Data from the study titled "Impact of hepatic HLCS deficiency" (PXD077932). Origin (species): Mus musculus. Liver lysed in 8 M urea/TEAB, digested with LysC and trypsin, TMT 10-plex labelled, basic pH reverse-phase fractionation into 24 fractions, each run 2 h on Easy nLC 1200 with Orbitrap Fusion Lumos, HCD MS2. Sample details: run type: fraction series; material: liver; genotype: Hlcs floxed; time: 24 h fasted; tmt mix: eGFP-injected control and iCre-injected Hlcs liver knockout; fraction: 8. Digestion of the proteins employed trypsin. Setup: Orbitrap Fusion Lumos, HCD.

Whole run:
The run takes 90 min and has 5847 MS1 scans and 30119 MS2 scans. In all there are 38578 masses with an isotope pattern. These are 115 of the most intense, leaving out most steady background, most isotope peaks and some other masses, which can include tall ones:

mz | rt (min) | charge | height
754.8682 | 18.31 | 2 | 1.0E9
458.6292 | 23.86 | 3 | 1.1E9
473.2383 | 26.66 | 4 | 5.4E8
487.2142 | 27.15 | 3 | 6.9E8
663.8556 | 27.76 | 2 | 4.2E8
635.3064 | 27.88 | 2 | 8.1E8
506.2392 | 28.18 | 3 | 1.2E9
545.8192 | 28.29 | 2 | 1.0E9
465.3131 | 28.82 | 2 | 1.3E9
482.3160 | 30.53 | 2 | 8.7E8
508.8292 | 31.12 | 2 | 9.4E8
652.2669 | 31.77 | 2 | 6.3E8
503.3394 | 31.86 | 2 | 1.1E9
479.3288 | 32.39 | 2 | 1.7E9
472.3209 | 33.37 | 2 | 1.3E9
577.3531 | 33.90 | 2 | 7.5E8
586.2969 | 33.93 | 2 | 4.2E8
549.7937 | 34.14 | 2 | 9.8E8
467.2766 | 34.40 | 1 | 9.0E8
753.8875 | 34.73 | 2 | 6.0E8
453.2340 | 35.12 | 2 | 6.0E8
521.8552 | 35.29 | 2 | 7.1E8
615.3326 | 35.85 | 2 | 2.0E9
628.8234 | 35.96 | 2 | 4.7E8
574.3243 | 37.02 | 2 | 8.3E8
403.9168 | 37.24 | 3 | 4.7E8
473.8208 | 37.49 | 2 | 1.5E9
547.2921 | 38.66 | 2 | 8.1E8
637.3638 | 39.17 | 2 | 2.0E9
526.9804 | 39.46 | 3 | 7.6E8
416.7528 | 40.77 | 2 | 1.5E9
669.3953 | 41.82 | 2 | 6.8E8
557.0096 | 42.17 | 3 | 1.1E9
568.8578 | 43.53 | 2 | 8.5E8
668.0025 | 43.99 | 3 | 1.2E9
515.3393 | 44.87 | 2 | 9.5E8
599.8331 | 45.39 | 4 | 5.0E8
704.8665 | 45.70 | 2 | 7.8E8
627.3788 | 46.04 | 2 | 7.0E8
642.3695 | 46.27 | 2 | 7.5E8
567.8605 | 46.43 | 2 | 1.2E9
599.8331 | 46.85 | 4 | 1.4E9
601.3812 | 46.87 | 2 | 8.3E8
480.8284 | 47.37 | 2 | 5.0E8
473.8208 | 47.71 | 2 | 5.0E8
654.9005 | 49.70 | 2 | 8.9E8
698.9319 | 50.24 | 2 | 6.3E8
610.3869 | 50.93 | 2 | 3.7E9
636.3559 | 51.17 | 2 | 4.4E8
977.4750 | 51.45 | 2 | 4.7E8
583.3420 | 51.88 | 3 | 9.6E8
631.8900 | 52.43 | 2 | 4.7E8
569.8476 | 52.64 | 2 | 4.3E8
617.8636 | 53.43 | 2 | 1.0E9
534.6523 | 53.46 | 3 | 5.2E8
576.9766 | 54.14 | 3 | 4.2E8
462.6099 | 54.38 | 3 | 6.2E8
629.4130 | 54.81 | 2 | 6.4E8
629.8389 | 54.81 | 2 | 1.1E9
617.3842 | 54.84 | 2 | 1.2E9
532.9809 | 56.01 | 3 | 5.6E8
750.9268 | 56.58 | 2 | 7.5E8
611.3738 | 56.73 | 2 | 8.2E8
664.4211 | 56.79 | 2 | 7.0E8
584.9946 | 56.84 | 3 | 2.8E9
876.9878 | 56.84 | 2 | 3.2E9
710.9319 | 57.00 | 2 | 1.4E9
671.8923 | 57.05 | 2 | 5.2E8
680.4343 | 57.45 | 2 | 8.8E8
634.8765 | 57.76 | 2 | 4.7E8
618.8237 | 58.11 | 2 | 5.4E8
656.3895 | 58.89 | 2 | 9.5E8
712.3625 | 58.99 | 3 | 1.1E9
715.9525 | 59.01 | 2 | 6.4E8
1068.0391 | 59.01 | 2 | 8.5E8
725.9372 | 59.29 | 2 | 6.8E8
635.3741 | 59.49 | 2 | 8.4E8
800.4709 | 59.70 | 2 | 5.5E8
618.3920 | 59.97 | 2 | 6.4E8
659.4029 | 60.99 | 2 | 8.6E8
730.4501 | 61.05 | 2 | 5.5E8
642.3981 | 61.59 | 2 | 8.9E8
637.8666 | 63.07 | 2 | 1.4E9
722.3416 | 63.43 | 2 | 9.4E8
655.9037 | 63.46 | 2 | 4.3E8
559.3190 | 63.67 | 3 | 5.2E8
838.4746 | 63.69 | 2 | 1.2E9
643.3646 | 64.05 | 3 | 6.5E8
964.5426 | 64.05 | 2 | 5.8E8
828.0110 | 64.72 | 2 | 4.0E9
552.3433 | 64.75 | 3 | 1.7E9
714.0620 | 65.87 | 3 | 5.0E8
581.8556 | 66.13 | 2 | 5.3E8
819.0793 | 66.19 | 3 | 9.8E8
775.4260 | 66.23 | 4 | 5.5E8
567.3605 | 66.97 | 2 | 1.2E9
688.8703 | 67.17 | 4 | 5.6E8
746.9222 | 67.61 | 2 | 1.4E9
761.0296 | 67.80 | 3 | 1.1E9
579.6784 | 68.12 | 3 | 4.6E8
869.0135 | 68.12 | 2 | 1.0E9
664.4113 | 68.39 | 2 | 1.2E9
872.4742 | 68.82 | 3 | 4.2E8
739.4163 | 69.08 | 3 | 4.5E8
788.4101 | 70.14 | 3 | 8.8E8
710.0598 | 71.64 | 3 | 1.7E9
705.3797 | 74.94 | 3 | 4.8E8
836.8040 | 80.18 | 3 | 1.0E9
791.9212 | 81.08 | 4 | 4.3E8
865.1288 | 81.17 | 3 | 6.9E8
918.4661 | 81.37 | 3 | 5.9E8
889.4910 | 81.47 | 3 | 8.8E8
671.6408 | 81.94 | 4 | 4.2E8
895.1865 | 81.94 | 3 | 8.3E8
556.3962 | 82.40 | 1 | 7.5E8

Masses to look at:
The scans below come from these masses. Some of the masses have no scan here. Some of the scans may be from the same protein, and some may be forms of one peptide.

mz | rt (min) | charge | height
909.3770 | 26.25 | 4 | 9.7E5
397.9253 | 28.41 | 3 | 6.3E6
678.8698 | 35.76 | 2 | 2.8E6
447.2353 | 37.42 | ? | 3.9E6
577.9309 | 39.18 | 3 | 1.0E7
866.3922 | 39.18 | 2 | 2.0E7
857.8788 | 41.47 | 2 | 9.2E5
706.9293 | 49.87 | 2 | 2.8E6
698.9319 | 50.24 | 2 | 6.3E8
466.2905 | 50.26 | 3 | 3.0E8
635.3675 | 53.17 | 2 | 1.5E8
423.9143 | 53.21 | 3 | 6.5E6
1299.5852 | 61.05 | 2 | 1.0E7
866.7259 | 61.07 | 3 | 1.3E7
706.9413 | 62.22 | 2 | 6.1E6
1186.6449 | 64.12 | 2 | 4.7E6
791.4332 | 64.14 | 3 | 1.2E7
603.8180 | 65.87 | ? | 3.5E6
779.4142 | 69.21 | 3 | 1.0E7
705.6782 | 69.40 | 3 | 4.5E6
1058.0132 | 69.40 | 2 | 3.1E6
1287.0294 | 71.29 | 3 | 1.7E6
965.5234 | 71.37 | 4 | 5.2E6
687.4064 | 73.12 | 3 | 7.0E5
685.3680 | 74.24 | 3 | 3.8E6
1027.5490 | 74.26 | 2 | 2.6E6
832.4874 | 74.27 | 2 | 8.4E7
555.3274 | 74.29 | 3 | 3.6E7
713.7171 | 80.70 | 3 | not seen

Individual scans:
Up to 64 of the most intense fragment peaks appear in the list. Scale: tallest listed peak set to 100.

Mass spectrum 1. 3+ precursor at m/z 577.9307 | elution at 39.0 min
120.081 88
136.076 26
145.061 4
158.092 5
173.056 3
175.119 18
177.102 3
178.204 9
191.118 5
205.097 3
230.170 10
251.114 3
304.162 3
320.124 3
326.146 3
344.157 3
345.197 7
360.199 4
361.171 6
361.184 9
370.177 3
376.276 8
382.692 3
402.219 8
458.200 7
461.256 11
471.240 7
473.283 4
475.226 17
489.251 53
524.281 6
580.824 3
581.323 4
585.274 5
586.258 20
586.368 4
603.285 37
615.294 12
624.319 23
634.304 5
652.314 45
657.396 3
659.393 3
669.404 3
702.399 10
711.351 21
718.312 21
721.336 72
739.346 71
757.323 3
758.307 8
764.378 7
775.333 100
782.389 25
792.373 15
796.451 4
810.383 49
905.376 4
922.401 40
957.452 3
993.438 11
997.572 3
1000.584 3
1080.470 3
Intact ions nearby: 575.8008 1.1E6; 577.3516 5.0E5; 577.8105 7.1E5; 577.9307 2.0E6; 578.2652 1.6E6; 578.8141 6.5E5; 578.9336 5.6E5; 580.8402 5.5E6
Proposed peptides:
#1 [TMT6plex]-DGSYSAFGDQNGER [confident, 99%]
Protein: Murinoglobulin-1 (Mug1, P28665) (or a close relative)
Peak assignments: 175.119 = y1 +R | 304.162 = y2 +E | 361.184 = y3 +G | 475.226 = y4 +N | 603.285 = y5 +Q | 718.312 = y6 +D | 775.333 = y7 +G | 922.401 = y8 +F | 993.438 = y9 +A | 1080.470 = y10 +S | 345.197 = b1 +[TMT6plex]-D | 402.219 = b2 +G | 489.251 = b3 +S | 652.314 = b4 +Y | 739.346 = b5 +S | 810.383 = b6 +A | 957.452 = b7 +F | 158.092 = y1-NH3 | 344.157 = y3-NH3 | 458.200 = y4-NH3 | 585.274 = y5-H2O | 586.258 = y5-NH3 | 757.323 = y7-H2O | 758.307 = y7-NH3 | 905.376 = y8-NH3 | 471.240 = b3-H2O | 634.304 = b4-H2O | 721.336 = b5-H2O | 792.373 = b6-H2O | 461.256 = a3 | 624.319 = a4 | 711.351 = a5 | 782.389 = a6 | 145.061 = internal GS | 173.056 = internal GD | 177.102 = internal FG-CO | 205.097 = internal FG | 320.124 = internal FGD | 120.081 = imm F | 136.076 = imm Y | 230.170 = tag ion

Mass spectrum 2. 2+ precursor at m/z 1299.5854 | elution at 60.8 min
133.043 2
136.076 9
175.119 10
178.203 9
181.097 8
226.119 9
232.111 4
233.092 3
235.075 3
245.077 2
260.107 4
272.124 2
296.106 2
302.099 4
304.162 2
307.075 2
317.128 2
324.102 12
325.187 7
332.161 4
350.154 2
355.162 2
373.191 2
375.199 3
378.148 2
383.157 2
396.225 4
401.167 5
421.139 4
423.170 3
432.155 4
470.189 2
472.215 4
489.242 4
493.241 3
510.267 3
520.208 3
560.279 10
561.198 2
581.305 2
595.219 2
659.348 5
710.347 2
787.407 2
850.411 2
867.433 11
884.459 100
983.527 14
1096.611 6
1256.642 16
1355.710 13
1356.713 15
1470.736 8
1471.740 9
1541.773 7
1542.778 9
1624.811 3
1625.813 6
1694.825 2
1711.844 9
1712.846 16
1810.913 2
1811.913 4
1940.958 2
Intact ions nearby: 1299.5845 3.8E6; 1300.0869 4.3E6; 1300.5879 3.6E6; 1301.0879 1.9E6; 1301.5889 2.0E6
Proposed peptides:
#1 YC[Carbamidomethyl]VGDEVSM[Oxidation]ADVC[Carbamidomethyl]LVPQVANAER [confident, 99%]
Protein: Maleylacetoacetate isomerase (Gstz1, Q9WVL0)
Peak assignments: 175.119 = y1 +R | 304.162 = y2 +E | 375.199 = y3 +A | 489.242 = y4 +N | 560.279 = y5 +A | 659.348 = y6 +V | 787.407 = y7 +Q | 884.459 = y8 +P | 983.527 = y9 +V | 1096.611 = y10 +L | 1256.642 = y11 +C[Carbamidomethyl] | 1355.710 = y12 +V | 1470.736 = y13 +D | 1541.773 = y14 +A | 324.102 = b2 +YC[Carbamidomethyl] | 423.170 = b3 +V | 595.219 = b5 +GD | 472.215 = y4-NH3 | 867.433 = y8-NH3 | 1624.811 = y15-CH4SO | 1711.844 = y16-CH4SO | 1810.913 = y17-CH4SO | 296.106 = a2 | 226.119 = internal PQ | 232.111 = internal C[Carbamidomethyl]V-CO | 235.075 = internal SM[Oxidation] | 245.077 = internal DE | 260.107 = internal C[Carbamidomethyl]V | 272.124 = internal VGD | 302.099 = internal GDE | 317.128 = internal C[Carbamidomethyl]VG | 325.187 = internal VPQ | 373.191 = internal VC[Carbamidomethyl]L | 396.225 = internal PQVA | 401.167 = internal VGDE | 421.139 = internal SM[Oxidation]AD | 432.155 = internal C[Carbamidomethyl]VGD | 510.267 = internal PQVAN | 581.305 = internal PQVANA | 133.043 = imm C(cam) | 136.076 = imm Y | 1356.713 = y12 M+1 | 1471.740 = y13 M+1 | 1542.778 = y14 M+1 | 1712.846 = y16-CH4SO M+1

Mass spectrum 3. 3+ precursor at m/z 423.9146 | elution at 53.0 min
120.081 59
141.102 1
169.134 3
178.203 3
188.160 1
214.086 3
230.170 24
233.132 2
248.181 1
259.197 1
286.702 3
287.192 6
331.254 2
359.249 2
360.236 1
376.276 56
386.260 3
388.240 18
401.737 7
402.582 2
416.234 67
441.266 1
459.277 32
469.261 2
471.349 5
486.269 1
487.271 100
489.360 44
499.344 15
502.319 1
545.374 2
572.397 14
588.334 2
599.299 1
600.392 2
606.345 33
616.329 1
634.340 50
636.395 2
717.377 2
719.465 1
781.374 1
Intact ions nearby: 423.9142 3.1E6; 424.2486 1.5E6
Proposed peptides:
#1 [TMT6plex]-GEAFM[Oxidation]LK[TMT6plex] [confident, 99%]
Protein: Murinoglobulin-1 (Mug1, P28665) (or a close relative)
Peak assignments: 376.276 = y1 +K[TMT6plex] | 489.360 = y2 +L | 636.395 = y3 +M[Oxidation] | 287.192 = b1 +[TMT6plex]-G | 416.234 = b2 +E | 487.271 = b3 +A | 634.340 = b4 +F | 781.374 = b5 +M[Oxidation] | 359.249 = y1-NH3 | 471.349 = y2-H2O | 572.397 = y3-CH4SO | 719.465 = y4-CH4SO | 469.261 = b3-H2O | 616.329 = b4-H2O | 717.377 = b5-CH4SO | 259.197 = a1 | 388.240 = a2 | 459.277 = a3 | 606.345 = a4 | 402.582 = p-CH4SO³⁺ | 120.081 = imm F | 230.170 = tag ion

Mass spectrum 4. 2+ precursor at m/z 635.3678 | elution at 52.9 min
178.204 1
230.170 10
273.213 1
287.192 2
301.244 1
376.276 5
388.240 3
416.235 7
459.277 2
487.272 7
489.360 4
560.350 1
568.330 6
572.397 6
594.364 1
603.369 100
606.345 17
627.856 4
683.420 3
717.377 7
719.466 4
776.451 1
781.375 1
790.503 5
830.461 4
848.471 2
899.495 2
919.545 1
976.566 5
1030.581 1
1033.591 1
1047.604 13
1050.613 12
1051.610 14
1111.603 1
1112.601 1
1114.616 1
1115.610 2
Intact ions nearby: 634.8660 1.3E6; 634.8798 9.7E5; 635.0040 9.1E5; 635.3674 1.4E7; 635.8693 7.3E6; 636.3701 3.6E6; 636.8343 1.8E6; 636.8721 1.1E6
The same neutral mass as scan 3, at another charge and at about the same time. Shared peaks include scan 3's b1, b2, b3, b5, y1 and y2.
Proposed peptides:
#1 [TMT6plex]-GEAFM[Oxidation]LK[TMT6plex] [fairly confident, 90%]
Protein: Murinoglobulin-1 (Mug1, P28665) (or a close relative)
Peak assignments: 376.276 = y1 +K[TMT6plex] | 489.360 = y2 +L | 287.192 = b1 +[TMT6plex]-G | 416.235 = b2 +E | 487.272 = b3 +A | 781.375 = b5 +FM[Oxidation] | 572.397 = y3-CH4SO | 719.466 = y4-CH4SO | 790.503 = y5-CH4SO | 919.545 = y6-CH4SO | 717.377 = b5-CH4SO | 830.461 = b6-CH4SO | 388.240 = a2 | 459.277 = a3 | 603.369 = p-CH4SO²⁺ | 230.170 = tag ion

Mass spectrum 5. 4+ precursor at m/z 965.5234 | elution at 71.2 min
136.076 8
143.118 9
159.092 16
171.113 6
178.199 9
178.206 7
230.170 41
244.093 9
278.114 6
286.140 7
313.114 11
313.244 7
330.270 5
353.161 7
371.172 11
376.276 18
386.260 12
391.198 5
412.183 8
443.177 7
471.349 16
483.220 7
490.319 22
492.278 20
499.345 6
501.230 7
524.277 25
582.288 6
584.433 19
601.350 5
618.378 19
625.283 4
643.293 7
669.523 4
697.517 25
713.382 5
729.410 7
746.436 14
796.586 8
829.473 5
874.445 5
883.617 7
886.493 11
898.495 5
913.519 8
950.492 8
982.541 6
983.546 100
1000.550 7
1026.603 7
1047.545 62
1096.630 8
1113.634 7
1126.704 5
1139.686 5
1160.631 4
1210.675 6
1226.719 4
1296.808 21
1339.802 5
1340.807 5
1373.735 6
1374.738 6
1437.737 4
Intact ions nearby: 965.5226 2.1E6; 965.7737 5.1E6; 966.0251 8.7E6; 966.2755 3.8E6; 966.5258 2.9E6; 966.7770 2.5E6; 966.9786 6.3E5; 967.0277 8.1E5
Proposed peptides:
#1 AVDQSVLLLK[TMT6plex]PESELSPSWIYNLPGM[Oxidation]QQNK[TMT6plex] [fairly confident, 85%]
#2 AVDQSVLLLK[TMT6plex]PESELSPSWIYNLP[Oxidation]GMQQNK[TMT6plex] [doubtful, 5%]
Too few site-determining ions to place the modification firmly.
Protein: Murinoglobulin-1 (Mug1, P28665)
Peak assignments (first sequence): 376.276 = y1 +K[TMT6plex] | 490.319 = y2 +N | 618.378 = y3 +Q | 746.436 = y4 +Q | 950.492 = y6 +GM[Oxidation] | 1047.545 = y7 +P | 524.277 = y7²⁺ | 1160.631 = y8 +L | 1437.737 = y10 +YN | 171.113 = b2 +AV | 286.140 = b3 +D | 501.230 = b5 +QS | 713.382 = b7 +VL | 1296.808 = b10 +LLK[TMT6plex] | 601.350 = y3-NH3 | 729.410 = y4-NH3 | 829.473 = y5-CH4SO | 886.493 = y6-CH4SO | 983.546 = y7-CH4SO | 492.278 = y7-CH4SO²⁺ | 1096.630 = y8-CH4SO | 1210.675 = y9-CH4SO | 1373.735 = y10-CH4SO | 483.220 = b5-H2O | 582.288 = b6-H2O | 143.118 = a2 | 353.161 = internal PSW-H2O | 371.172 = internal PSW | 391.198 = internal IYN | 443.177 = internal PESE | 584.433 = internal LLK[TMT6plex] | 643.293 = internal PESELS | 697.517 = internal LLLK[TMT6plex] | 136.076 = imm Y | 159.092 = imm W | 230.170 = tag ion | 1374.738 = y10-CH4SO M+1

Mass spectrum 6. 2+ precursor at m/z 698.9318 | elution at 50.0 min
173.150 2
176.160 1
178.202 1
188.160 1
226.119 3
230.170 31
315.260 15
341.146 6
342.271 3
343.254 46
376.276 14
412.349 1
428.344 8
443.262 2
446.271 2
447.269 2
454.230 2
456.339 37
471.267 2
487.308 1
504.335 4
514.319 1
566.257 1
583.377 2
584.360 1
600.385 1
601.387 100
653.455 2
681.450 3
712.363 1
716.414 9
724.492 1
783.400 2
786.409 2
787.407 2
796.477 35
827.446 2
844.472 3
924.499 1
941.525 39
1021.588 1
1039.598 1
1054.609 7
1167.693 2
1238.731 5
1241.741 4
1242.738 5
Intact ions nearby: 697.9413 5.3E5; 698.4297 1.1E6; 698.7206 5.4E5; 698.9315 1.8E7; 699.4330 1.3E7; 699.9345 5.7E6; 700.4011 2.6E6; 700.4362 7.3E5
Proposed peptides:
#1 [TMT6plex]-LLPQDPQK[TMT6plex] [confident, 99%]
Protein: Maleylacetoacetate isomerase (Gstz1, Q9WVL0)
Peak assignments: 376.276 = y1 +K[TMT6plex] | 504.335 = y2 +Q | 601.387 = y3 +P | 716.414 = y4 +D | 844.472 = y5 +Q | 941.525 = y6 +P | 471.267 = y6²⁺ | 1054.609 = y7 +L | 343.254 = b1 +[TMT6plex]-L | 456.339 = b2 +L | 681.450 = b4 +PQ | 796.477 = b5 +D | 1021.588 = b7 +PQ | 487.308 = y2-NH3 | 583.377 = y3-H2O | 584.360 = y3-NH3 | 827.446 = y5-NH3 | 924.499 = y6-NH3 | 315.260 = a1 | 428.344 = a2 | 653.455 = a4 | 226.119 = internal PQ | 341.146 = internal PQD | 454.230 = internal LPQD | 566.257 = internal PQDPQ | 230.170 = tag ion

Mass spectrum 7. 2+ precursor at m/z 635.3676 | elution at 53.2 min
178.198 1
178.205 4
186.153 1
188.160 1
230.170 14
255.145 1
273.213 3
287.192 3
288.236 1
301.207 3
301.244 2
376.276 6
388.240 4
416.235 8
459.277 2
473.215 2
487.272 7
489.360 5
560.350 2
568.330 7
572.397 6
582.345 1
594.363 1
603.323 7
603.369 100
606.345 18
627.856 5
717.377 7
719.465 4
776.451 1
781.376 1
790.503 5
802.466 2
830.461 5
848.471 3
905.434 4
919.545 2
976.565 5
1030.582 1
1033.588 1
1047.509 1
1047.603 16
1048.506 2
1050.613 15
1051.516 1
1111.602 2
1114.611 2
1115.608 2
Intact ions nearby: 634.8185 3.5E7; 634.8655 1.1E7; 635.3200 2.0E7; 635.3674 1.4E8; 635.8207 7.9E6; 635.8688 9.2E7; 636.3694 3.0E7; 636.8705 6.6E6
Same precursor as scan 4 and at about the same time. Recurring here: scan 4's b1, b2, b3, b5, y1 and y2.
Proposed peptides:
#1 [TMT6plex]-GEAFM[Oxidation]LK[TMT6plex] [fairly confident, 90%]
Protein: Murinoglobulin-1 (Mug1, P28665) (or a close relative)
Peak assignments: 376.276 = y1 +K[TMT6plex] | 489.360 = y2 +L | 287.192 = b1 +[TMT6plex]-G | 416.235 = b2 +E | 487.272 = b3 +A | 781.376 = b5 +FM[Oxidation] | 572.397 = y3-CH4SO | 719.465 = y4-CH4SO | 790.503 = y5-CH4SO | 919.545 = y6-CH4SO | 717.377 = b5-CH4SO | 830.461 = b6-CH4SO | 388.240 = a2 | 459.277 = a3 | 603.369 = p-CH4SO²⁺ | 230.170 = tag ion

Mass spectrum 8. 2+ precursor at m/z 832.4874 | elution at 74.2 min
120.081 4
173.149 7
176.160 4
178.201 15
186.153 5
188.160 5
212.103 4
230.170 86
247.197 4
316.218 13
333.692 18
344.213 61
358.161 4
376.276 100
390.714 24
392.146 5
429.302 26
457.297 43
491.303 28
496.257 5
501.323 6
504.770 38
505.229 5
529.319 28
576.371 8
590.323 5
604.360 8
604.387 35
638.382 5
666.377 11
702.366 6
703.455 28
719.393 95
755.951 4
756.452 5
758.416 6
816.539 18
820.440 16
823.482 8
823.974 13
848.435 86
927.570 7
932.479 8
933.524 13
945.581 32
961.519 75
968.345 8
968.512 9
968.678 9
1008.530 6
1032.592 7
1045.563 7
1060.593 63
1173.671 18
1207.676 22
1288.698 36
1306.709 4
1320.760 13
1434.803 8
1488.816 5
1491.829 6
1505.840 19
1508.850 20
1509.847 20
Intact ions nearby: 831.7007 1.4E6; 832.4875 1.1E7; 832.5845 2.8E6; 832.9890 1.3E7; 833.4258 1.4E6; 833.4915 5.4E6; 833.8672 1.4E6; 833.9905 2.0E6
Proposed peptides:
#1 [TMT6plex]-NLFDELVLDK[TMT6plex] [confident, 99%]
Protein: Murinoglobulin-1 (Mug1, P28665)
Peak assignments: 376.276 = y1 +K[TMT6plex] | 491.303 = y2 +D | 604.387 = y3 +L | 703.455 = y4 +V | 816.539 = y5 +L | 945.581 = y6 +E | 1207.676 = y8 +FD | 1320.760 = y9 +L | 344.213 = b1 +[TMT6plex]-N | 457.297 = b2 +L | 604.360 = b3 +F | 719.393 = b4 +D | 848.435 = b5 +E | 961.519 = b6 +L | 1060.593 = b7 +V | 1173.671 = b8 +L | 1288.698 = b9 +D | 927.570 = y6-H2O | 702.366 = b4-NH3 | 316.218 = a1 | 429.302 = a2 | 576.371 = a3 | 820.440 = a5 | 933.524 = a6 | 1032.592 = a7 | 823.482 = p-H2O²⁺ | 823.974 = p-NH3²⁺ | 358.161 = internal DEL | 392.146 = internal FDE | 505.229 = internal LFDE | 120.081 = imm F | 230.170 = tag ion

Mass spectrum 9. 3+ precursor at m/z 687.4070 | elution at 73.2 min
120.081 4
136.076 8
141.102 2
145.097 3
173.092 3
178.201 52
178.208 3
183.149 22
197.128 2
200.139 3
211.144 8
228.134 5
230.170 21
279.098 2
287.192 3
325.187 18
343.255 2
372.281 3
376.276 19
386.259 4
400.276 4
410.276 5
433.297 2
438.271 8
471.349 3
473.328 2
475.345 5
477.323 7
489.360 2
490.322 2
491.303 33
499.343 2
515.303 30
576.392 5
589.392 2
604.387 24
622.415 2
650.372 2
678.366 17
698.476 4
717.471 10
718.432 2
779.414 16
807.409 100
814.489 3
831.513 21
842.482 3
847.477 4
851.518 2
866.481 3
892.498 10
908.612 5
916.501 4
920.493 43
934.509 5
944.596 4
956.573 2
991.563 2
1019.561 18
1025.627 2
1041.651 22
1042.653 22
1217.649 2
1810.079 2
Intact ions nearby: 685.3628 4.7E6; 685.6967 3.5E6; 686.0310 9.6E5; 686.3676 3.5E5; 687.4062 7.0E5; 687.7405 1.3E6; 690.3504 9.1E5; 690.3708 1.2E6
Proposed peptides:
#1 [TMT6plex]-GIDYEIVPINLIK[TMT6plex]D [confident, 99%]
Protein: Maleylacetoacetate isomerase (Gstz1, Q9WVL0)
Peak assignments: 491.303 = y2 +K[TMT6plex]D | 604.387 = y3 +I | 717.471 = y4 +L | 831.513 = y5 +N | 944.596 = y6 +I | 1041.651 = y7 +P | 287.192 = b1 +[TMT6plex]-G | 400.276 = b2 +I | 515.303 = b3 +D | 678.366 = b4 +Y | 807.409 = b5 +E | 920.493 = b6 +I | 1019.561 = b7 +V | 814.489 = y5-NH3 | 372.281 = a2 | 650.372 = a4 | 779.414 = a5 | 892.498 = a6 | 991.563 = a7 | 183.149 = internal PI-CO | 197.128 = internal VP | 200.139 = internal IN-CO | 211.144 = internal PI | 228.134 = internal IN | 279.098 = internal DY | 325.187 = internal PIN | 438.271 = internal PINL | 471.349 = internal IK[TMT6plex] | 698.476 = internal NLIK[TMT6plex] | 908.612 = internal PINLIK[TMT6plex] | 136.076 = imm Y | 230.170 = tag ion | 1042.653 = y7 M+1

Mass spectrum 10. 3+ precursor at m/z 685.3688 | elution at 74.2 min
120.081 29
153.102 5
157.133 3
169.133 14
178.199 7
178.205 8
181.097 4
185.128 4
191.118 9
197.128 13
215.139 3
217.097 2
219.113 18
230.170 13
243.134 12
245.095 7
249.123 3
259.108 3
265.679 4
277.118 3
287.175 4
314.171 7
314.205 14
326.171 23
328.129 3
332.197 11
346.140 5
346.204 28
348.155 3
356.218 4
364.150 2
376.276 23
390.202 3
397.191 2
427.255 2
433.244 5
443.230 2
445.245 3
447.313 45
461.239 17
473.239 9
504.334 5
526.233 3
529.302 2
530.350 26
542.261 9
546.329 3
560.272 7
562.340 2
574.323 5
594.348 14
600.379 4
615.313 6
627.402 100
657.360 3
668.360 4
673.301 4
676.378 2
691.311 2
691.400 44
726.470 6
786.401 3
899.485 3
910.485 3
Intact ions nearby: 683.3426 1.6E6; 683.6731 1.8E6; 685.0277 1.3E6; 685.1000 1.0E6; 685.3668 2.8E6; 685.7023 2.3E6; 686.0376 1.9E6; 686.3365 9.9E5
Proposed peptides:
#1 FALEIPVEFSMVPM[Oxidation]AK[TMT6plex] [confident, 99%]
Protein: Murinoglobulin-1 (Mug1, P28665)
Peak assignments: 376.276 = y1 +K[TMT6plex] | 447.313 = y2 +A | 594.348 = y3 +M[Oxidation] | 691.400 = y4 +P | 346.204 = y4²⁺ | 219.113 = b2 +FA | 332.197 = b3 +L | 461.239 = b4 +E | 574.323 = b5 +I | 899.485 = b8 +PVE | 530.350 = y3-CH4SO | 627.402 = y4-CH4SO | 314.205 = y4-CH4SO²⁺ | 726.470 = y5-CH4SO | 443.230 = b4-H2O | 191.118 = a2 | 433.244 = a4 | 546.329 = a5 | 314.171 = internal ALE | 326.171 = internal PVE | 346.140 = internal EFS-H2O | 356.218 = internal LEI | 364.150 = internal EFS | 427.255 = internal ALEI | 473.239 = internal PVEF | 560.272 = internal PVEFS | 691.311 = internal PVEFSM | 120.081 = imm F | 230.170 = tag ion

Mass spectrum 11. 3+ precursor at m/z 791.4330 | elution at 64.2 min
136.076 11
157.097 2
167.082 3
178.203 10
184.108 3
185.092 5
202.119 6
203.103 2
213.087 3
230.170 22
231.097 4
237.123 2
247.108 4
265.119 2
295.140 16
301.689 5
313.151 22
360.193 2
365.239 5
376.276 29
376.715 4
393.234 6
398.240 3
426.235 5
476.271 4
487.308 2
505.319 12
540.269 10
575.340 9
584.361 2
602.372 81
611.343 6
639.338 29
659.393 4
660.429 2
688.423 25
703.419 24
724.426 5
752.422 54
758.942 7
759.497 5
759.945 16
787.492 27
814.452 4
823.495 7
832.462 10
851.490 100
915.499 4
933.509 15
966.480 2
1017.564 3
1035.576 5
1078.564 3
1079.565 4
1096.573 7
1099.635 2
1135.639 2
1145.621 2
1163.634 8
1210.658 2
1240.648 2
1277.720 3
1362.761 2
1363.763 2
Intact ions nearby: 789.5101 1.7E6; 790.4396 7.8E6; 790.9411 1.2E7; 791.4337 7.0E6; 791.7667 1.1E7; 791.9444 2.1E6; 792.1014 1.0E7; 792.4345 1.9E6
Proposed peptides:
#1 [TMT6plex]-YM[Oxidation]VLVPSQLYTETPEK[TMT6plex] [confident, 99%]
Protein: Murinoglobulin-1 (Mug1, P28665) (or a close relative)
Peak assignments: 376.276 = y1 +K[TMT6plex] | 505.319 = y2 +E | 602.372 = y3 +P | 301.689 = y3²⁺ | 703.419 = y4 +T | 832.462 = y5 +E | 933.509 = y6 +T | 1096.573 = y7 +Y | 393.234 = b1 +[TMT6plex]-Y | 540.269 = b2 +M[Oxidation] | 639.338 = b3 +V | 752.422 = b4 +L | 851.490 = b5 +V | 1035.576 = b7 +PS | 1163.634 = b8 +Q | 487.308 = y2-H2O | 584.361 = y3-H2O | 814.452 = y5-H2O | 915.499 = y6-H2O | 1078.564 = y7-H2O | 476.271 = b2-CH4SO | 575.340 = b3-CH4SO | 688.423 = b4-CH4SO | 787.492 = b5-CH4SO | 1017.564 = b7-H2O | 1099.635 = b8-CH4SO | 1145.621 = b8-H2O | 365.239 = a1 | 611.343 = a3 | 724.426 = a4 | 823.495 = a5 | 1135.639 = a8 | 157.097 = internal PS-CO | 167.082 = internal PS-H2O | 185.092 = internal PS | 203.103 = internal TE-CO | 213.087 = internal TE-H2O | 231.097 = internal TE | 237.123 = internal YT-CO | 247.108 = internal YT-H2O | 265.119 = internal YT | 295.140 = internal PSQ-H2O | 313.151 = internal PSQ | 360.193 = internal M[Oxidation]VL | 426.235 = internal PSQL | 136.076 = imm Y | 230.170 = tag ion | 1079.565 = y7-H2O M+1

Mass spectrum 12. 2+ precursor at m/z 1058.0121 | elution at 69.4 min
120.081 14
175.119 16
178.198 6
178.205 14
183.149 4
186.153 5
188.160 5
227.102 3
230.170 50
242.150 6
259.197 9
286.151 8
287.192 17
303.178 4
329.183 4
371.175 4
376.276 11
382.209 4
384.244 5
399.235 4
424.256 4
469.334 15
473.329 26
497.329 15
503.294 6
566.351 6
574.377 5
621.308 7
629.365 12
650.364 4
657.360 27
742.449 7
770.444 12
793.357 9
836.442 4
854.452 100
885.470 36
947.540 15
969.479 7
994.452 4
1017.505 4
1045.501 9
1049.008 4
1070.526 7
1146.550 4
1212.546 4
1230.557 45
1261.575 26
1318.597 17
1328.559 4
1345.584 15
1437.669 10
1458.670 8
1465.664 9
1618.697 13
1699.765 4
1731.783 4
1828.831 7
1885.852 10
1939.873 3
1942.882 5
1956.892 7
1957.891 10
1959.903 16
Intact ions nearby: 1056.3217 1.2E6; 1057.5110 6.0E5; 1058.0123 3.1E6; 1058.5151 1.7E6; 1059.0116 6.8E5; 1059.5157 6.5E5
Proposed peptides:
#1 [TMT6plex]-GPLC[Carbamidomethyl]IDC[Carbamidomethyl]TDGFFSLQR [confident, 99%]
Protein: Protein disulfide isomerase Creld2 (Creld2, Q9CYA0)
Peak assignments: 175.119 = y1 +R | 303.178 = y2 +Q | 503.294 = y4 +SL | 650.364 = y5 +F | 854.452 = y7 +GF | 969.479 = y8 +D | 1070.526 = y9 +T | 1230.557 = y10 +C[Carbamidomethyl] | 1345.584 = y11 +D | 1458.670 = y12 +I | 1618.697 = y13 +C[Carbamidomethyl] | 1731.783 = y14 +L | 1828.831 = y15 +P | 287.192 = b1 +[TMT6plex]-G | 384.244 = b2 +P | 497.329 = b3 +L | 657.360 = b4 +C[Carbamidomethyl] | 770.444 = b5 +I | 885.470 = b6 +D | 1045.501 = b7 +C[Carbamidomethyl] | 1146.550 = b8 +T | 1261.575 = b9 +D | 1318.597 = b10 +G | 1465.664 = b11 +F | 1699.765 = b13 +FS | 286.151 = y2-NH3 | 399.235 = y3-NH3 | 836.442 = y7-H2O | 1212.546 = y10-H2O | 1328.559 = y11-NH3 | 259.197 = a1 | 469.334 = a3 | 629.365 = a4 | 742.449 = a5 | 1017.505 = a7 | 1437.669 = a11 | 1049.008 = p-H2O²⁺ | 242.150 = internal LQ | 329.183 = internal SLQ | 371.175 = internal PLC[Carbamidomethyl] | 120.081 = imm F | 230.170 = tag ion

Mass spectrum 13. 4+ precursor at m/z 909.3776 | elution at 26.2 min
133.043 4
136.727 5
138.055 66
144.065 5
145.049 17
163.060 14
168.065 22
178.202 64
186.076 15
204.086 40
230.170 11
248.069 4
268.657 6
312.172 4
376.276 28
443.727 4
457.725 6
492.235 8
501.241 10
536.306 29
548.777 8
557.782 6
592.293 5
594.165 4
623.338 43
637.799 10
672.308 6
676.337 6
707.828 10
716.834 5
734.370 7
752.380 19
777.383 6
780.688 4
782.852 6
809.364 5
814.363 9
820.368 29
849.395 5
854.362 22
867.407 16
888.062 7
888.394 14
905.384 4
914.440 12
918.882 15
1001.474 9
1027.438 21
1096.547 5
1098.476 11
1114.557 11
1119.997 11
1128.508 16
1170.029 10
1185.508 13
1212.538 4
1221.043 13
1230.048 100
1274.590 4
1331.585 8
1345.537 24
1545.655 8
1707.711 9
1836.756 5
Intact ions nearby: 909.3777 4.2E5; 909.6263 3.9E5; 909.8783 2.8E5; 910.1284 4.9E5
Proposed peptides:
#1 [TMT6plex]-N[Glycan:HexNAc2Hex6]ETHSIC[Carbamidomethyl]SAC[Carbamidomethyl]DESC[Carbamidomethyl]K[TMT6plex] [fairly confident, 90%]
Protein: Protein disulfide isomerase Creld2 (Creld2, Q9CYA0)
Peak assignments: 376.276 = y1 +K[TMT6plex] | 536.306 = y2 +C[Carbamidomethyl] | 268.657 = y2²⁺ | 623.338 = y3 +S | 312.172 = y3²⁺ | 752.380 = y4 +E | 867.407 = y5 +D | 1027.438 = y6 +C[Carbamidomethyl] | 1098.476 = y7 +A | 1185.508 = y8 +S | 1345.537 = y9 +C[Carbamidomethyl] | 1545.655 = y11 +SI | 734.370 = y4-H2O | 849.395 = y5-H2O | 138.055 = ox HexNAc fragment | 144.065 = ox HexNAc fragment | 168.065 = ox HexNAc-2H2O | 186.076 = ox HexNAc-H2O | 204.086 = ox HexNAc | 820.368 = Y1³⁺ | 888.062 = Y2³⁺ | 1128.508 = Y0²⁺ | 1230.048 = Y1²⁺ | 1331.585 = Y2²⁺ | 248.069 = internal C[Carbamidomethyl]S | 133.043 = imm C(cam) | 230.170 = tag ion | 888.394 = Y2³⁺ M+1

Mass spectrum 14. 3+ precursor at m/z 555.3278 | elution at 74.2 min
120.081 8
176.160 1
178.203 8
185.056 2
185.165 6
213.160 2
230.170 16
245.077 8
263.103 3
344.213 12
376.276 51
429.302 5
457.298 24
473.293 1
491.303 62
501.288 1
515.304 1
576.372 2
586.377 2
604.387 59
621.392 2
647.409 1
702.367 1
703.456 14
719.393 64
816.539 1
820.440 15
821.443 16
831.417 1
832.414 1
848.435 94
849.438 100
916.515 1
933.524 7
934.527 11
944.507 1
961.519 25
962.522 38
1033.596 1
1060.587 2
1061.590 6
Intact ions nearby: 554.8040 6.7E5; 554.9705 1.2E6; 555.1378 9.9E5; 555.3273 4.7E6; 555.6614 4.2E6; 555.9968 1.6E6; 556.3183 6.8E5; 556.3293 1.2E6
The same neutral mass as scan 8, in a different charge state and at about the same time. The peaks in common include that scan's b5, b6, b7, y1, y2, y3, y4 and y5.
Proposed peptides:
#1 [TMT6plex]-NLFDELVLDK[TMT6plex] [confident, 99%]
Protein: Murinoglobulin-1 (Mug1, P28665)
Peak assignments: 376.276 = y1 +K[TMT6plex] | 491.303 = y2 +D | 604.387 = y3 +L | 703.456 = y4 +V | 816.539 = y5 +L | 473.293 = y6²⁺ +E | 344.213 = b1 +[TMT6plex]-N | 457.298 = b2 +L | 719.393 = b4 +FD | 848.435 = b5 +E | 961.519 = b6 +L | 1060.587 = b7 +V | 586.377 = y3-H2O | 702.367 = b4-NH3 | 831.417 = b5-NH3 | 429.302 = a2 | 576.372 = a3 | 820.440 = a5 | 933.524 = a6 | 185.165 = internal LV-CO | 213.160 = internal LV | 245.077 = internal DE | 263.103 = internal FD | 120.081 = imm F | 230.170 = tag ion | 821.443 = a5 M+1 | 832.414 = b5-NH3 M+1 | 849.438 = b5 M+1

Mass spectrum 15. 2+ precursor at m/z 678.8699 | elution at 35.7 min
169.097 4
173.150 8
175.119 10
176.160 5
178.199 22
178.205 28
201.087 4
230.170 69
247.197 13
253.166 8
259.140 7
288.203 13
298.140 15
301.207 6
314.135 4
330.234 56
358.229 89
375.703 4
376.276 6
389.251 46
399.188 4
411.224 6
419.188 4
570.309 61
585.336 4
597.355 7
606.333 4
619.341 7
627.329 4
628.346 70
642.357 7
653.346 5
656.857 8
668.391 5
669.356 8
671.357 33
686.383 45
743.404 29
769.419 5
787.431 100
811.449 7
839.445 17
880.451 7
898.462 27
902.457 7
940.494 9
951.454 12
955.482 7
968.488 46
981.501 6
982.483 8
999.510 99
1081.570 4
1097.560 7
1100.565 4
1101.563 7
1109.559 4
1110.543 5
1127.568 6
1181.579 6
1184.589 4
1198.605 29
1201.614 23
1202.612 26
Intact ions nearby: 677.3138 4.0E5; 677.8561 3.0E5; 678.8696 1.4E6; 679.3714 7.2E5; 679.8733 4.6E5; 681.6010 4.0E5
Proposed peptides:
#1 [TMT6plex]-QPDTPAELRT [confident, 99%]
Protein: Maleylacetoacetate isomerase (Gstz1, Q9WVL0)
Peak assignments: 389.251 = y3 +LRT | 686.383 = y6 +PAE | 787.431 = y7 +T | 902.457 = y8 +D | 999.510 = y9 +P | 358.229 = b1 +[TMT6plex]-Q | 570.309 = b3 +PD | 671.357 = b4 +T | 839.445 = b6 +PA | 968.488 = b7 +E | 1081.570 = b8 +L | 619.341 = b9²⁺ +R | 259.140 = y2-NH3 | 669.356 = y6-NH3 | 769.419 = y7-H2O | 981.501 = y9-H2O | 982.483 = y9-NH3 | 653.346 = b4-H2O | 951.454 = b7-NH3 | 330.234 = a1 | 811.449 = a6 | 940.494 = a7 | 169.097 = internal PA | 201.087 = internal AE | 298.140 = internal PAE | 314.135 = internal PDT | 399.188 = internal TPAE | 411.224 = internal PAEL | 230.170 = tag ion

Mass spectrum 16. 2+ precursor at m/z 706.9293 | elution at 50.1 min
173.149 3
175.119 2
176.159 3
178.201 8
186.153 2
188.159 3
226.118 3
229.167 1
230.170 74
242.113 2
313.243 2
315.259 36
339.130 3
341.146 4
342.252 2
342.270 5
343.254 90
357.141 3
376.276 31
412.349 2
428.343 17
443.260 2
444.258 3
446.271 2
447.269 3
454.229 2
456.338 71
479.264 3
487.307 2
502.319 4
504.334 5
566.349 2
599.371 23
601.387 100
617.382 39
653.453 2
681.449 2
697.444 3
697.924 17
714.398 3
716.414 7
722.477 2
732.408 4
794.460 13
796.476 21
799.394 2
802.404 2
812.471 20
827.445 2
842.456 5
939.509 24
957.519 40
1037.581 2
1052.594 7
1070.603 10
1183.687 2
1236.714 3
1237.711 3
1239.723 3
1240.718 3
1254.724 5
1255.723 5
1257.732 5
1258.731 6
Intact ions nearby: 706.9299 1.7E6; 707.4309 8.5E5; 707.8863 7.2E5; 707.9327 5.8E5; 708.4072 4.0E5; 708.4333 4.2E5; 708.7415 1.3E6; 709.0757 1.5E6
Relative to scan 6, this peptide measures about 16.00 Da heavier. The peaks in common include scan 6's b1, b2, b4, b5, y1 and y2. Moved by the same mass, divided by the ion's charge: scan 6's b7 to 1037.581, y3 to 617.382, y4 to 732.408, y6 to 957.519, y6²⁺ to 479.264.
Proposed peptides:
#1 [TMT6plex]-LLPQDP[Oxidation]QK[TMT6plex] [leaning, 65%]
#2 [TMT6plex]-LLP[Oxidation]QDPQK[TMT6plex] [doubtful, 5%]
Too few site-determining ions to place the modification firmly.
Protein: Maleylacetoacetate isomerase (Gstz1, Q9WVL0), if the peptide is right
Peak assignments (first sequence): 376.276 = y1 +K[TMT6plex] | 504.334 = y2 +Q | 617.382 = y3 +P[Oxidation] | 732.408 = y4 +D | 957.519 = y6 +PQ | 479.264 = y6²⁺ | 1070.603 = y7 +L | 343.254 = b1 +[TMT6plex]-L | 456.338 = b2 +L | 681.449 = b4 +PQ | 796.476 = b5 +D | 1037.581 = b7 +P[Oxidation]Q | 487.307 = y2-NH3 | 599.371 = y3-H2O | 714.398 = y4-H2O | 842.456 = y5-H2O | 939.509 = y6-H2O | 1052.594 = y7-H2O | 315.259 = a1 | 428.343 = a2 | 653.453 = a4 | 697.924 = p-H2O²⁺ | 226.118 = internal PQ | 242.113 = internal P[Oxidation]Q | 341.146 = internal PQD | 357.141 = internal QDP[Oxidation] | 454.229 = internal LPQD | 230.170 = tag ion

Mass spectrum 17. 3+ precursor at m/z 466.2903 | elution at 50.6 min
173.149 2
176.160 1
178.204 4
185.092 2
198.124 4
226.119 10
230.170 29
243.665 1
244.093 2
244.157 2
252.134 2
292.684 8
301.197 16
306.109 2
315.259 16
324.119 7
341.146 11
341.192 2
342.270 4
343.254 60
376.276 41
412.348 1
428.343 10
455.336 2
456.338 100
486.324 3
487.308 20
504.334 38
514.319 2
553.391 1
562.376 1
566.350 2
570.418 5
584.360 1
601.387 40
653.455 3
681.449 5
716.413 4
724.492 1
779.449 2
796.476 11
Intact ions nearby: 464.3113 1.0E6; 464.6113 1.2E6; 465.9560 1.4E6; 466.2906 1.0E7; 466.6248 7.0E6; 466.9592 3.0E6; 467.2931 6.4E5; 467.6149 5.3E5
Same neutral mass as scan 6, at another charge. Shared peaks include scan 6's b1, b2, b4, b5, y1, y2, y3 and y4.
Proposed peptides:
#1 [TMT6plex]-LLPQDPQK[TMT6plex] [confident, 99%]
Protein: Maleylacetoacetate isomerase (Gstz1, Q9WVL0)
Peak assignments: 376.276 = y1 +K[TMT6plex] | 504.334 = y2 +Q | 601.387 = y3 +P | 301.197 = y3²⁺ | 716.413 = y4 +D | 343.254 = b1 +[TMT6plex]-L | 456.338 = b2 +L | 553.391 = b3 +P | 681.449 = b4 +Q | 796.476 = b5 +D | 486.324 = y2-H2O | 487.308 = y2-NH3 | 244.157 = y2-NH3²⁺ | 584.360 = y3-NH3 | 292.684 = y3-NH3²⁺ | 779.449 = b5-NH3 | 315.259 = a1 | 428.343 = a2 | 653.455 = a4 | 198.124 = internal PQ-CO | 226.119 = internal PQ | 244.093 = internal QD | 341.146 = internal PQD | 230.170 = tag ion

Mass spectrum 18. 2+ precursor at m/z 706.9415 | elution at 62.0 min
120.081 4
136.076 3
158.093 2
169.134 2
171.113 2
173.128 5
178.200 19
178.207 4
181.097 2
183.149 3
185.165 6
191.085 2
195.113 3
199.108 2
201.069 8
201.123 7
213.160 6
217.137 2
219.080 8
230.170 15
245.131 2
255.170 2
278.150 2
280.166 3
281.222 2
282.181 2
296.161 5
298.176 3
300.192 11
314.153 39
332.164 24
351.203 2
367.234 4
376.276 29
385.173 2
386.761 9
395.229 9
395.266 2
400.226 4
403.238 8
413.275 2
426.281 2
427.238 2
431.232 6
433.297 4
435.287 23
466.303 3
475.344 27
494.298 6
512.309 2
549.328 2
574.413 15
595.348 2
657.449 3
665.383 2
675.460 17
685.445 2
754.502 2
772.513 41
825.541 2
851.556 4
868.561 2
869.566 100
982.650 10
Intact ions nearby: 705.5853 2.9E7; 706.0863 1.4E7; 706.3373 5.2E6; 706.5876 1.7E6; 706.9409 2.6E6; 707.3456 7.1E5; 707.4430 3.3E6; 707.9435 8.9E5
Proposed peptides:
#1 MSLVLPPTVVK[TMT6plex] [confident, 99%]
Protein: Murinoglobulin-1 (Mug1, P28665) (or a close relative)
Peak assignments: 376.276 = y1 +K[TMT6plex] | 475.344 = y2 +V | 574.413 = y3 +V | 675.460 = y4 +T | 772.513 = y5 +P | 386.761 = y5²⁺ | 869.566 = y6 +P | 435.287 = y6²⁺ | 982.650 = y7 +L | 219.080 = b2 +MS | 332.164 = b3 +L | 431.232 = b4 +V | 657.449 = y4-H2O | 754.502 = y5-H2O | 851.556 = y6-H2O | 426.281 = y6-H2O²⁺ | 201.069 = b2-H2O | 314.153 = b3-H2O | 191.085 = a2 | 403.238 = a4 | 171.113 = internal PT-CO | 173.128 = internal SL-CO | 181.097 = internal PT-H2O | 185.165 = internal LV-CO | 195.113 = internal PP | 199.108 = internal PT | 201.123 = internal SL | 213.160 = internal LV | 278.150 = internal PPT-H2O | 280.166 = internal PTV-H2O | 282.181 = internal SLV-H2O | 296.161 = internal PPT | 298.176 = internal PTV | 300.192 = internal SLV | 395.229 = internal PPTV | 413.275 = internal SLVL | 494.298 = internal PPTVV | 230.170 = tag ion

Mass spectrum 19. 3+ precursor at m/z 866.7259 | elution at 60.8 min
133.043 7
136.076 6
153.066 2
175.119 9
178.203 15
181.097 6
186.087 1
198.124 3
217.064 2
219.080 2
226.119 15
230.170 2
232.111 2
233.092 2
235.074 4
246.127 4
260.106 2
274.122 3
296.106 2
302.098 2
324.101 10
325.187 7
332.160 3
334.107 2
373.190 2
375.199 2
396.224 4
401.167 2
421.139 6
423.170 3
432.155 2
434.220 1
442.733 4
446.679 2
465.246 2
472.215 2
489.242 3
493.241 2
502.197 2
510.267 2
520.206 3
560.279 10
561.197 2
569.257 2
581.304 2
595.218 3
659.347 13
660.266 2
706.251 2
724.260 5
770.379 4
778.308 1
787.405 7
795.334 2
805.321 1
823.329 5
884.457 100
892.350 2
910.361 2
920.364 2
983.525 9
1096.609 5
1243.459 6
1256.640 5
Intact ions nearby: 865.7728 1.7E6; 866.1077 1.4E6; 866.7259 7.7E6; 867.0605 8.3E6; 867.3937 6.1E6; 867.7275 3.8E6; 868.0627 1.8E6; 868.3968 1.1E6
Same neutral mass as scan 2, in a different charge state and at about the same time. Shared peaks include that scan's y4, y5, y6, y7, y8, y9, y10 and y11.
Proposed peptides:
#1 YC[Carbamidomethyl]VGDEVSM[Oxidation]ADVC[Carbamidomethyl]LVPQVANAER [confident, 99%]
Protein: Maleylacetoacetate isomerase (Gstz1, Q9WVL0)
Peak assignments: 175.119 = y1 +R | 375.199 = y3 +AE | 489.242 = y4 +N | 560.279 = y5 +A | 659.347 = y6 +V | 787.405 = y7 +Q | 884.457 = y8 +P | 442.733 = y8²⁺ | 983.525 = y9 +V | 1096.609 = y10 +L | 1256.640 = y11 +C[Carbamidomethyl] | 324.101 = b2 +YC[Carbamidomethyl] | 423.170 = b3 +V | 595.218 = b5 +GD | 724.260 = b6 +E | 823.329 = b7 +V | 910.361 = b8 +S | 1243.459 = b11 +M[Oxidation]AD | 472.215 = y4-NH3 | 770.379 = y7-NH3 | 434.220 = y8-NH3²⁺ | 706.251 = b6-H2O | 805.321 = b7-H2O | 892.350 = b8-H2O | 296.106 = a2 | 795.334 = a7 | 186.087 = internal AN | 198.124 = internal PQ-CO | 217.064 = internal SM[Oxidation]-H2O | 219.080 = internal M[Oxidation]A | 226.119 = internal PQ | 232.111 = internal C[Carbamidomethyl]V-CO | 235.074 = internal SM[Oxidation] | 246.127 = internal C[Carbamidomethyl]L-CO | 260.106 = internal C[Carbamidomethyl]V | 274.122 = internal C[Carbamidomethyl]L | 302.098 = internal GDE | 325.187 = internal VPQ | 334.107 = internal M[Oxidation]AD | 373.190 = internal VC[Carbamidomethyl]L | 396.224 = internal PQVA | 401.167 = internal VGDE | 421.139 = internal SM[Oxidation]AD | 432.155 = internal C[Carbamidomethyl]VGD | 510.267 = internal PQVAN | 581.304 = internal PQVANA | 133.043 = imm C(cam) | 136.076 = imm Y

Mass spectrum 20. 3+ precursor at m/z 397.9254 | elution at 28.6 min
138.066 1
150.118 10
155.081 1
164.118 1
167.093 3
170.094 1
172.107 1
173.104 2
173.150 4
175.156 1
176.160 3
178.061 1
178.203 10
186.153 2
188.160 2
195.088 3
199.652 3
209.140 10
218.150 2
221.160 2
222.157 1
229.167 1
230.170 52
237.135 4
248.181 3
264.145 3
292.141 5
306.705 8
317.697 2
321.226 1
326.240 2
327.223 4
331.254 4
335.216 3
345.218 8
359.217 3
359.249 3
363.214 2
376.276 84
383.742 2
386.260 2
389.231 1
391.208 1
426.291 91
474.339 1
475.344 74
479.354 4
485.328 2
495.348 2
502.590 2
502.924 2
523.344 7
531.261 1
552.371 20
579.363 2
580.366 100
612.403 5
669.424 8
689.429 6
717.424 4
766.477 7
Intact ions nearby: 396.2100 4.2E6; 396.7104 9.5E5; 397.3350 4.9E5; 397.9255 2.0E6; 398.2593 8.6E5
Proposed peptides:
#1 [TMT6plex]-PVPGHVK[TMT6plex] [confident, 99%]
Protein: Murinoglobulin-1 (Mug1, P28665)
Peak assignments: 376.276 = y1 +K[TMT6plex] | 475.344 = y2 +V | 612.403 = y3 +H | 306.705 = y3²⁺ | 669.424 = y4 +G | 335.216 = y4²⁺ | 766.477 = y5 +P | 383.742 = y5²⁺ | 327.223 = b1 +[TMT6plex]-P | 426.291 = b2 +V | 523.344 = b3 +P | 580.366 = b4 +G | 717.424 = b5 +H | 359.217 = b5²⁺ | 359.249 = y1-NH3 | 495.348 = a3 | 552.371 = a4 | 689.429 = a5 | 155.081 = internal PG | 167.093 = internal GH-CO | 195.088 = internal GH | 209.140 = internal HV-CO | 237.135 = internal HV | 292.141 = internal PGH | 391.208 = internal VPGH | 230.170 = tag ion

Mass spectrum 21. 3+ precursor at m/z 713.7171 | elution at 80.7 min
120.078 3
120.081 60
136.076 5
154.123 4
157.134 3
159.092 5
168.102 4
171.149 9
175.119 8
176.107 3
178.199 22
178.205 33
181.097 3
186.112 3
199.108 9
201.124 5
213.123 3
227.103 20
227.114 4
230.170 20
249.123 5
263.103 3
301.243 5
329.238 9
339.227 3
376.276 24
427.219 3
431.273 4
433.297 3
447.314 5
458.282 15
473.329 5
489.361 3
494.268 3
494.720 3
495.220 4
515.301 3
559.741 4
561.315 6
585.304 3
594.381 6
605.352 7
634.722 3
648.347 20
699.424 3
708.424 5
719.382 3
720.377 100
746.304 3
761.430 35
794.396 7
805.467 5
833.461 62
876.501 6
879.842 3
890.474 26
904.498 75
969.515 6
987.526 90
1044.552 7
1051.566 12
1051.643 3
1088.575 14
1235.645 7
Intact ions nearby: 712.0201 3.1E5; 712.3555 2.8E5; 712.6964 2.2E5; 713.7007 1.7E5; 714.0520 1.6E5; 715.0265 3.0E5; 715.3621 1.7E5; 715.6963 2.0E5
Proposed peptides:
#1 [TMT6plex]-VEFDLAFTPEISWSLR [confident, 99%]
Protein: Murinoglobulin-1 (Mug1, P28665)
Peak assignments: 175.119 = y1 +R | 561.315 = y4 +WSL | 648.347 = y5 +S | 761.430 = y6 +I | 890.474 = y7 +E | 987.526 = y8 +P | 494.268 = y8²⁺ | 1088.575 = y9 +T | 1235.645 = y10 +F | 329.238 = b1 +[TMT6plex]-V | 458.282 = b2 +E | 605.352 = b3 +F | 720.377 = b4 +D | 833.461 = b5 +L | 904.498 = b6 +A | 1051.566 = b7 +F | 969.515 = y8-H2O | 301.243 = a1 | 805.467 = a5 | 876.501 = a6 | 181.097 = internal TP-H2O | 199.108 = internal TP | 201.124 = internal IS | 227.103 = internal PE | 249.123 = internal FT | 263.103 = internal FD | 427.219 = internal PEIS | 120.081 = imm F | 159.092 = imm W | 230.170 = tag ion

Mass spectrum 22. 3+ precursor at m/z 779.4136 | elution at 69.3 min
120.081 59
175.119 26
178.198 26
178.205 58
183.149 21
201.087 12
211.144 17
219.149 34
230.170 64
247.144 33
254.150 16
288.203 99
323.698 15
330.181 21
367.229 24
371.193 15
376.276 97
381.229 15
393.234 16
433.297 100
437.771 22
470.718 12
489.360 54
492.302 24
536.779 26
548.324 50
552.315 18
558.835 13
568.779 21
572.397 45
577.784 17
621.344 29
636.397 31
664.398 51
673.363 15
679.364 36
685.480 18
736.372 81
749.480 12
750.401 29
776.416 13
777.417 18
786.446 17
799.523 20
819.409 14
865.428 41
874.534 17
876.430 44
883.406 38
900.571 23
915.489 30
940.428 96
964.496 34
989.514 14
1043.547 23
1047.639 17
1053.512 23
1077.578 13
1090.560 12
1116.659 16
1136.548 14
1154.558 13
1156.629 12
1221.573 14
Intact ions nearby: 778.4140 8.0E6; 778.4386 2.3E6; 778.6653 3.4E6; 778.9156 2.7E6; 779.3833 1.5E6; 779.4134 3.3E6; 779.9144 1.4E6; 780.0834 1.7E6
Proposed peptides:
#1 [TMT6plex]-YVEDM[Oxidation]GLTAFTNLM[Oxidation]IK[TMT6plex] [confident, 99%]
Protein: Murinoglobulin-1 (Mug1, P28665)
Peak assignments: 376.276 = y1 +K[TMT6plex] | 489.360 = y2 +I | 636.397 = y3 +M[Oxidation] | 749.480 = y4 +L | 393.234 = b1 +[TMT6plex]-Y | 492.302 = b2 +V | 621.344 = b3 +E | 736.372 = b4 +D | 883.406 = b5 +M[Oxidation] | 940.428 = b6 +G | 1053.512 = b7 +L | 1154.558 = b8 +T | 572.397 = y3-CH4SO | 685.480 = y4-CH4SO | 799.523 = y5-CH4SO | 900.571 = y6-CH4SO | 1047.639 = y7-CH4SO | 819.409 = b5-CH4SO | 876.430 = b6-CH4SO | 989.514 = b7-CH4SO | 1090.560 = b8-CH4SO | 1136.548 = b8-H2O | 120.081 = imm F | 230.170 = tag ion

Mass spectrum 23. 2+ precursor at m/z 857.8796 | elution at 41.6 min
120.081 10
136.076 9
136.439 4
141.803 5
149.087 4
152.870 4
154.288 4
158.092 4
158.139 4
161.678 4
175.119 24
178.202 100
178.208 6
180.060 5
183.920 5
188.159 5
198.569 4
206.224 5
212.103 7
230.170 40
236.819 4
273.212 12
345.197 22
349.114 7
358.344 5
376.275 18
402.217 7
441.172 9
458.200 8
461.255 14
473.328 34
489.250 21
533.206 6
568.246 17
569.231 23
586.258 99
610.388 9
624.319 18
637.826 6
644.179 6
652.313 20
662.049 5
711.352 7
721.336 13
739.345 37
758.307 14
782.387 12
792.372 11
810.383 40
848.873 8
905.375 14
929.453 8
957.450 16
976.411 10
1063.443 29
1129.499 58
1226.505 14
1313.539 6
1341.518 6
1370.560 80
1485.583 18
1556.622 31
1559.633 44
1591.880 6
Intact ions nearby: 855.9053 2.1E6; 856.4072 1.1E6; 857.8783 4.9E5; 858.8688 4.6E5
Against scan 1, this peptide measures about 17.03 Da lighter. Shared peaks include that scan's b1, b2, b3, b4, b5, b6, b7 and y1. Moved by the same mass: scan 1's y4 to 458.200, y5 to 586.258, y7 to 758.307, y8 to 905.375, y9 to 976.411.
Proposed peptides:
#1 [TMT6plex]-DGSYSAFGDQN[Ammonia-loss]GER [leaning, 70%]
Protein: Murinoglobulin-1 (Mug1, P28665) (or a close relative), if the peptide is right
Peak assignments: 175.119 = y1 +R | 458.200 = y4 +N[Ammonia-loss]GE | 586.258 = y5 +Q | 758.307 = y7 +GD | 905.375 = y8 +F | 976.411 = y9 +A | 1063.443 = y10 +S | 1226.505 = y11 +Y | 1313.539 = y12 +S | 1370.560 = y13 +G | 345.197 = b1 +[TMT6plex]-D | 402.217 = b2 +G | 489.250 = b3 +S | 652.313 = b4 +Y | 739.345 = b5 +S | 810.383 = b6 +A | 957.450 = b7 +F | 1129.499 = b9 +GD | 158.092 = y1-NH3 | 441.172 = y4-NH3 | 568.246 = y5-H2O | 569.231 = y5-NH3 | 721.336 = b5-H2O | 792.372 = b6-H2O | 461.255 = a3 | 624.319 = a4 | 711.352 = a5 | 782.387 = a6 | 929.453 = a7 | 848.873 = p-H2O²⁺ | 120.081 = imm F | 136.076 = imm Y | 230.170 = tag ion

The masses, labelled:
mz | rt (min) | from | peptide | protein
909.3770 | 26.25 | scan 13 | [TMT6plex]-N[Glycan:HexNAc2Hex6]ETHSIC[Carbamidomethyl]SAC[Carbamidomethyl]DESC[Carbamidomethyl]K[TMT6plex] | Creld2
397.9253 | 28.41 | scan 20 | [TMT6plex]-PVPGHVK[TMT6plex] | Mug1
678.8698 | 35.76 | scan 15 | [TMT6plex]-QPDTPAELRT | Gstz1
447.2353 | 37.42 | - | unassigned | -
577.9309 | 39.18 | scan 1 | [TMT6plex]-DGSYSAFGDQNGER | Mug1 (or a close relative)
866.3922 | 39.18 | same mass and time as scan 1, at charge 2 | [TMT6plex]-DGSYSAFGDQNGER | Mug1 (or a close relative)
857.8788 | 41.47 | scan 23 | [TMT6plex]-DGSYSAFGDQN[Ammonia-loss]GER (uncertain) | Mug1 (or a close relative), if the peptide is right
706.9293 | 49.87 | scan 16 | [TMT6plex]-LLPQDP[Oxidation]QK[TMT6plex] (uncertain) | Gstz1, if the peptide is right
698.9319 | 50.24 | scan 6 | [TMT6plex]-LLPQDPQK[TMT6plex] | Gstz1
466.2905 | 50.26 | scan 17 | [TMT6plex]-LLPQDPQK[TMT6plex] | Gstz1
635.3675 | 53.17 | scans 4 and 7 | [TMT6plex]-GEAFM[Oxidation]LK[TMT6plex] | Mug1 (or a close relative)
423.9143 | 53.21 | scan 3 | [TMT6plex]-GEAFM[Oxidation]LK[TMT6plex] | Mug1 (or a close relative)
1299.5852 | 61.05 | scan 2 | YC[Carbamidomethyl]VGDEVSM[Oxidation]ADVC[Carbamidomethyl]LVPQVANAER | Gstz1
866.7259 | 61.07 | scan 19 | YC[Carbamidomethyl]VGDEVSM[Oxidation]ADVC[Carbamidomethyl]LVPQVANAER | Gstz1
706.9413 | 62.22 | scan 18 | MSLVLPPTVVK[TMT6plex] | Mug1 (or a close relative)
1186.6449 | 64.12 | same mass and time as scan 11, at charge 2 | [TMT6plex]-YM[Oxidation]VLVPSQLYTETPEK[TMT6plex] | Mug1 (or a close relative)
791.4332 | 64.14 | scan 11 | [TMT6plex]-YM[Oxidation]VLVPSQLYTETPEK[TMT6plex] | Mug1 (or a close relative)
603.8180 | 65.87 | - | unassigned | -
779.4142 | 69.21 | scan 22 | [TMT6plex]-YVEDM[Oxidation]GLTAFTNLM[Oxidation]IK[TMT6plex] | Mug1
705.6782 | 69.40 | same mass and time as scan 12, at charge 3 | [TMT6plex]-GPLC[Carbamidomethyl]IDC[Carbamidomethyl]TDGFFSLQR | Creld2
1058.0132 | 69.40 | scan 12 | [TMT6plex]-GPLC[Carbamidomethyl]IDC[Carbamidomethyl]TDGFFSLQR | Creld2
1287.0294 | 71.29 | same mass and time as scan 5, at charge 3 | AVDQSVLLLK[TMT6plex]PESELSPSWIYNLPGM[Oxidation]QQNK[TMT6plex] (site uncertain) | Mug1
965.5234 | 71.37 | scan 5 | AVDQSVLLLK[TMT6plex]PESELSPSWIYNLPGM[Oxidation]QQNK[TMT6plex] (site uncertain) | Mug1
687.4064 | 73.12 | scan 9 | [TMT6plex]-GIDYEIVPINLIK[TMT6plex]D | Gstz1
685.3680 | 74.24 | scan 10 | FALEIPVEFSMVPM[Oxidation]AK[TMT6plex] | Mug1
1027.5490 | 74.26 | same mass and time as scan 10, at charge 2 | FALEIPVEFSMVPM[Oxidation]AK[TMT6plex] | Mug1
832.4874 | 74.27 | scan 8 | [TMT6plex]-NLFDELVLDK[TMT6plex] | Mug1
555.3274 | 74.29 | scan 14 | [TMT6plex]-NLFDELVLDK[TMT6plex] | Mug1
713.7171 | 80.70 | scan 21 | [TMT6plex]-VEFDLAFTPEISWSLR | Mug1

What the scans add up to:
- Scans 1, 3, 4, 5, 7, 8, 10, 11, 14, 18, 20, 21 and 22: 10 peptides of Murinoglobulin-1 (Mug1, P28665). These scans cover residues 31-46, 72-81, 259-265, 516-531, 591-620, 660-675, 693-708, 807-813, 933-943 and 1024-1037 of its 1476 residues. 4 of the peptides could also come from a close relative. Scan 23 may belong here too.
- Scans 2, 6, 9, 15, 17 and 19: 4 peptides of Maleylacetoacetate isomerase (Gstz1, Q9WVL0). These scans cover residues 28-41, 88-95, 153-175 and 207-216 of its 216 residues. Scan 16 may belong here too.
- Scans 12 and 13: 2 peptides of Protein disulfide isomerase Creld2 (Creld2, Q9CYA0). These scans cover residues 172-202 of its 350 residues.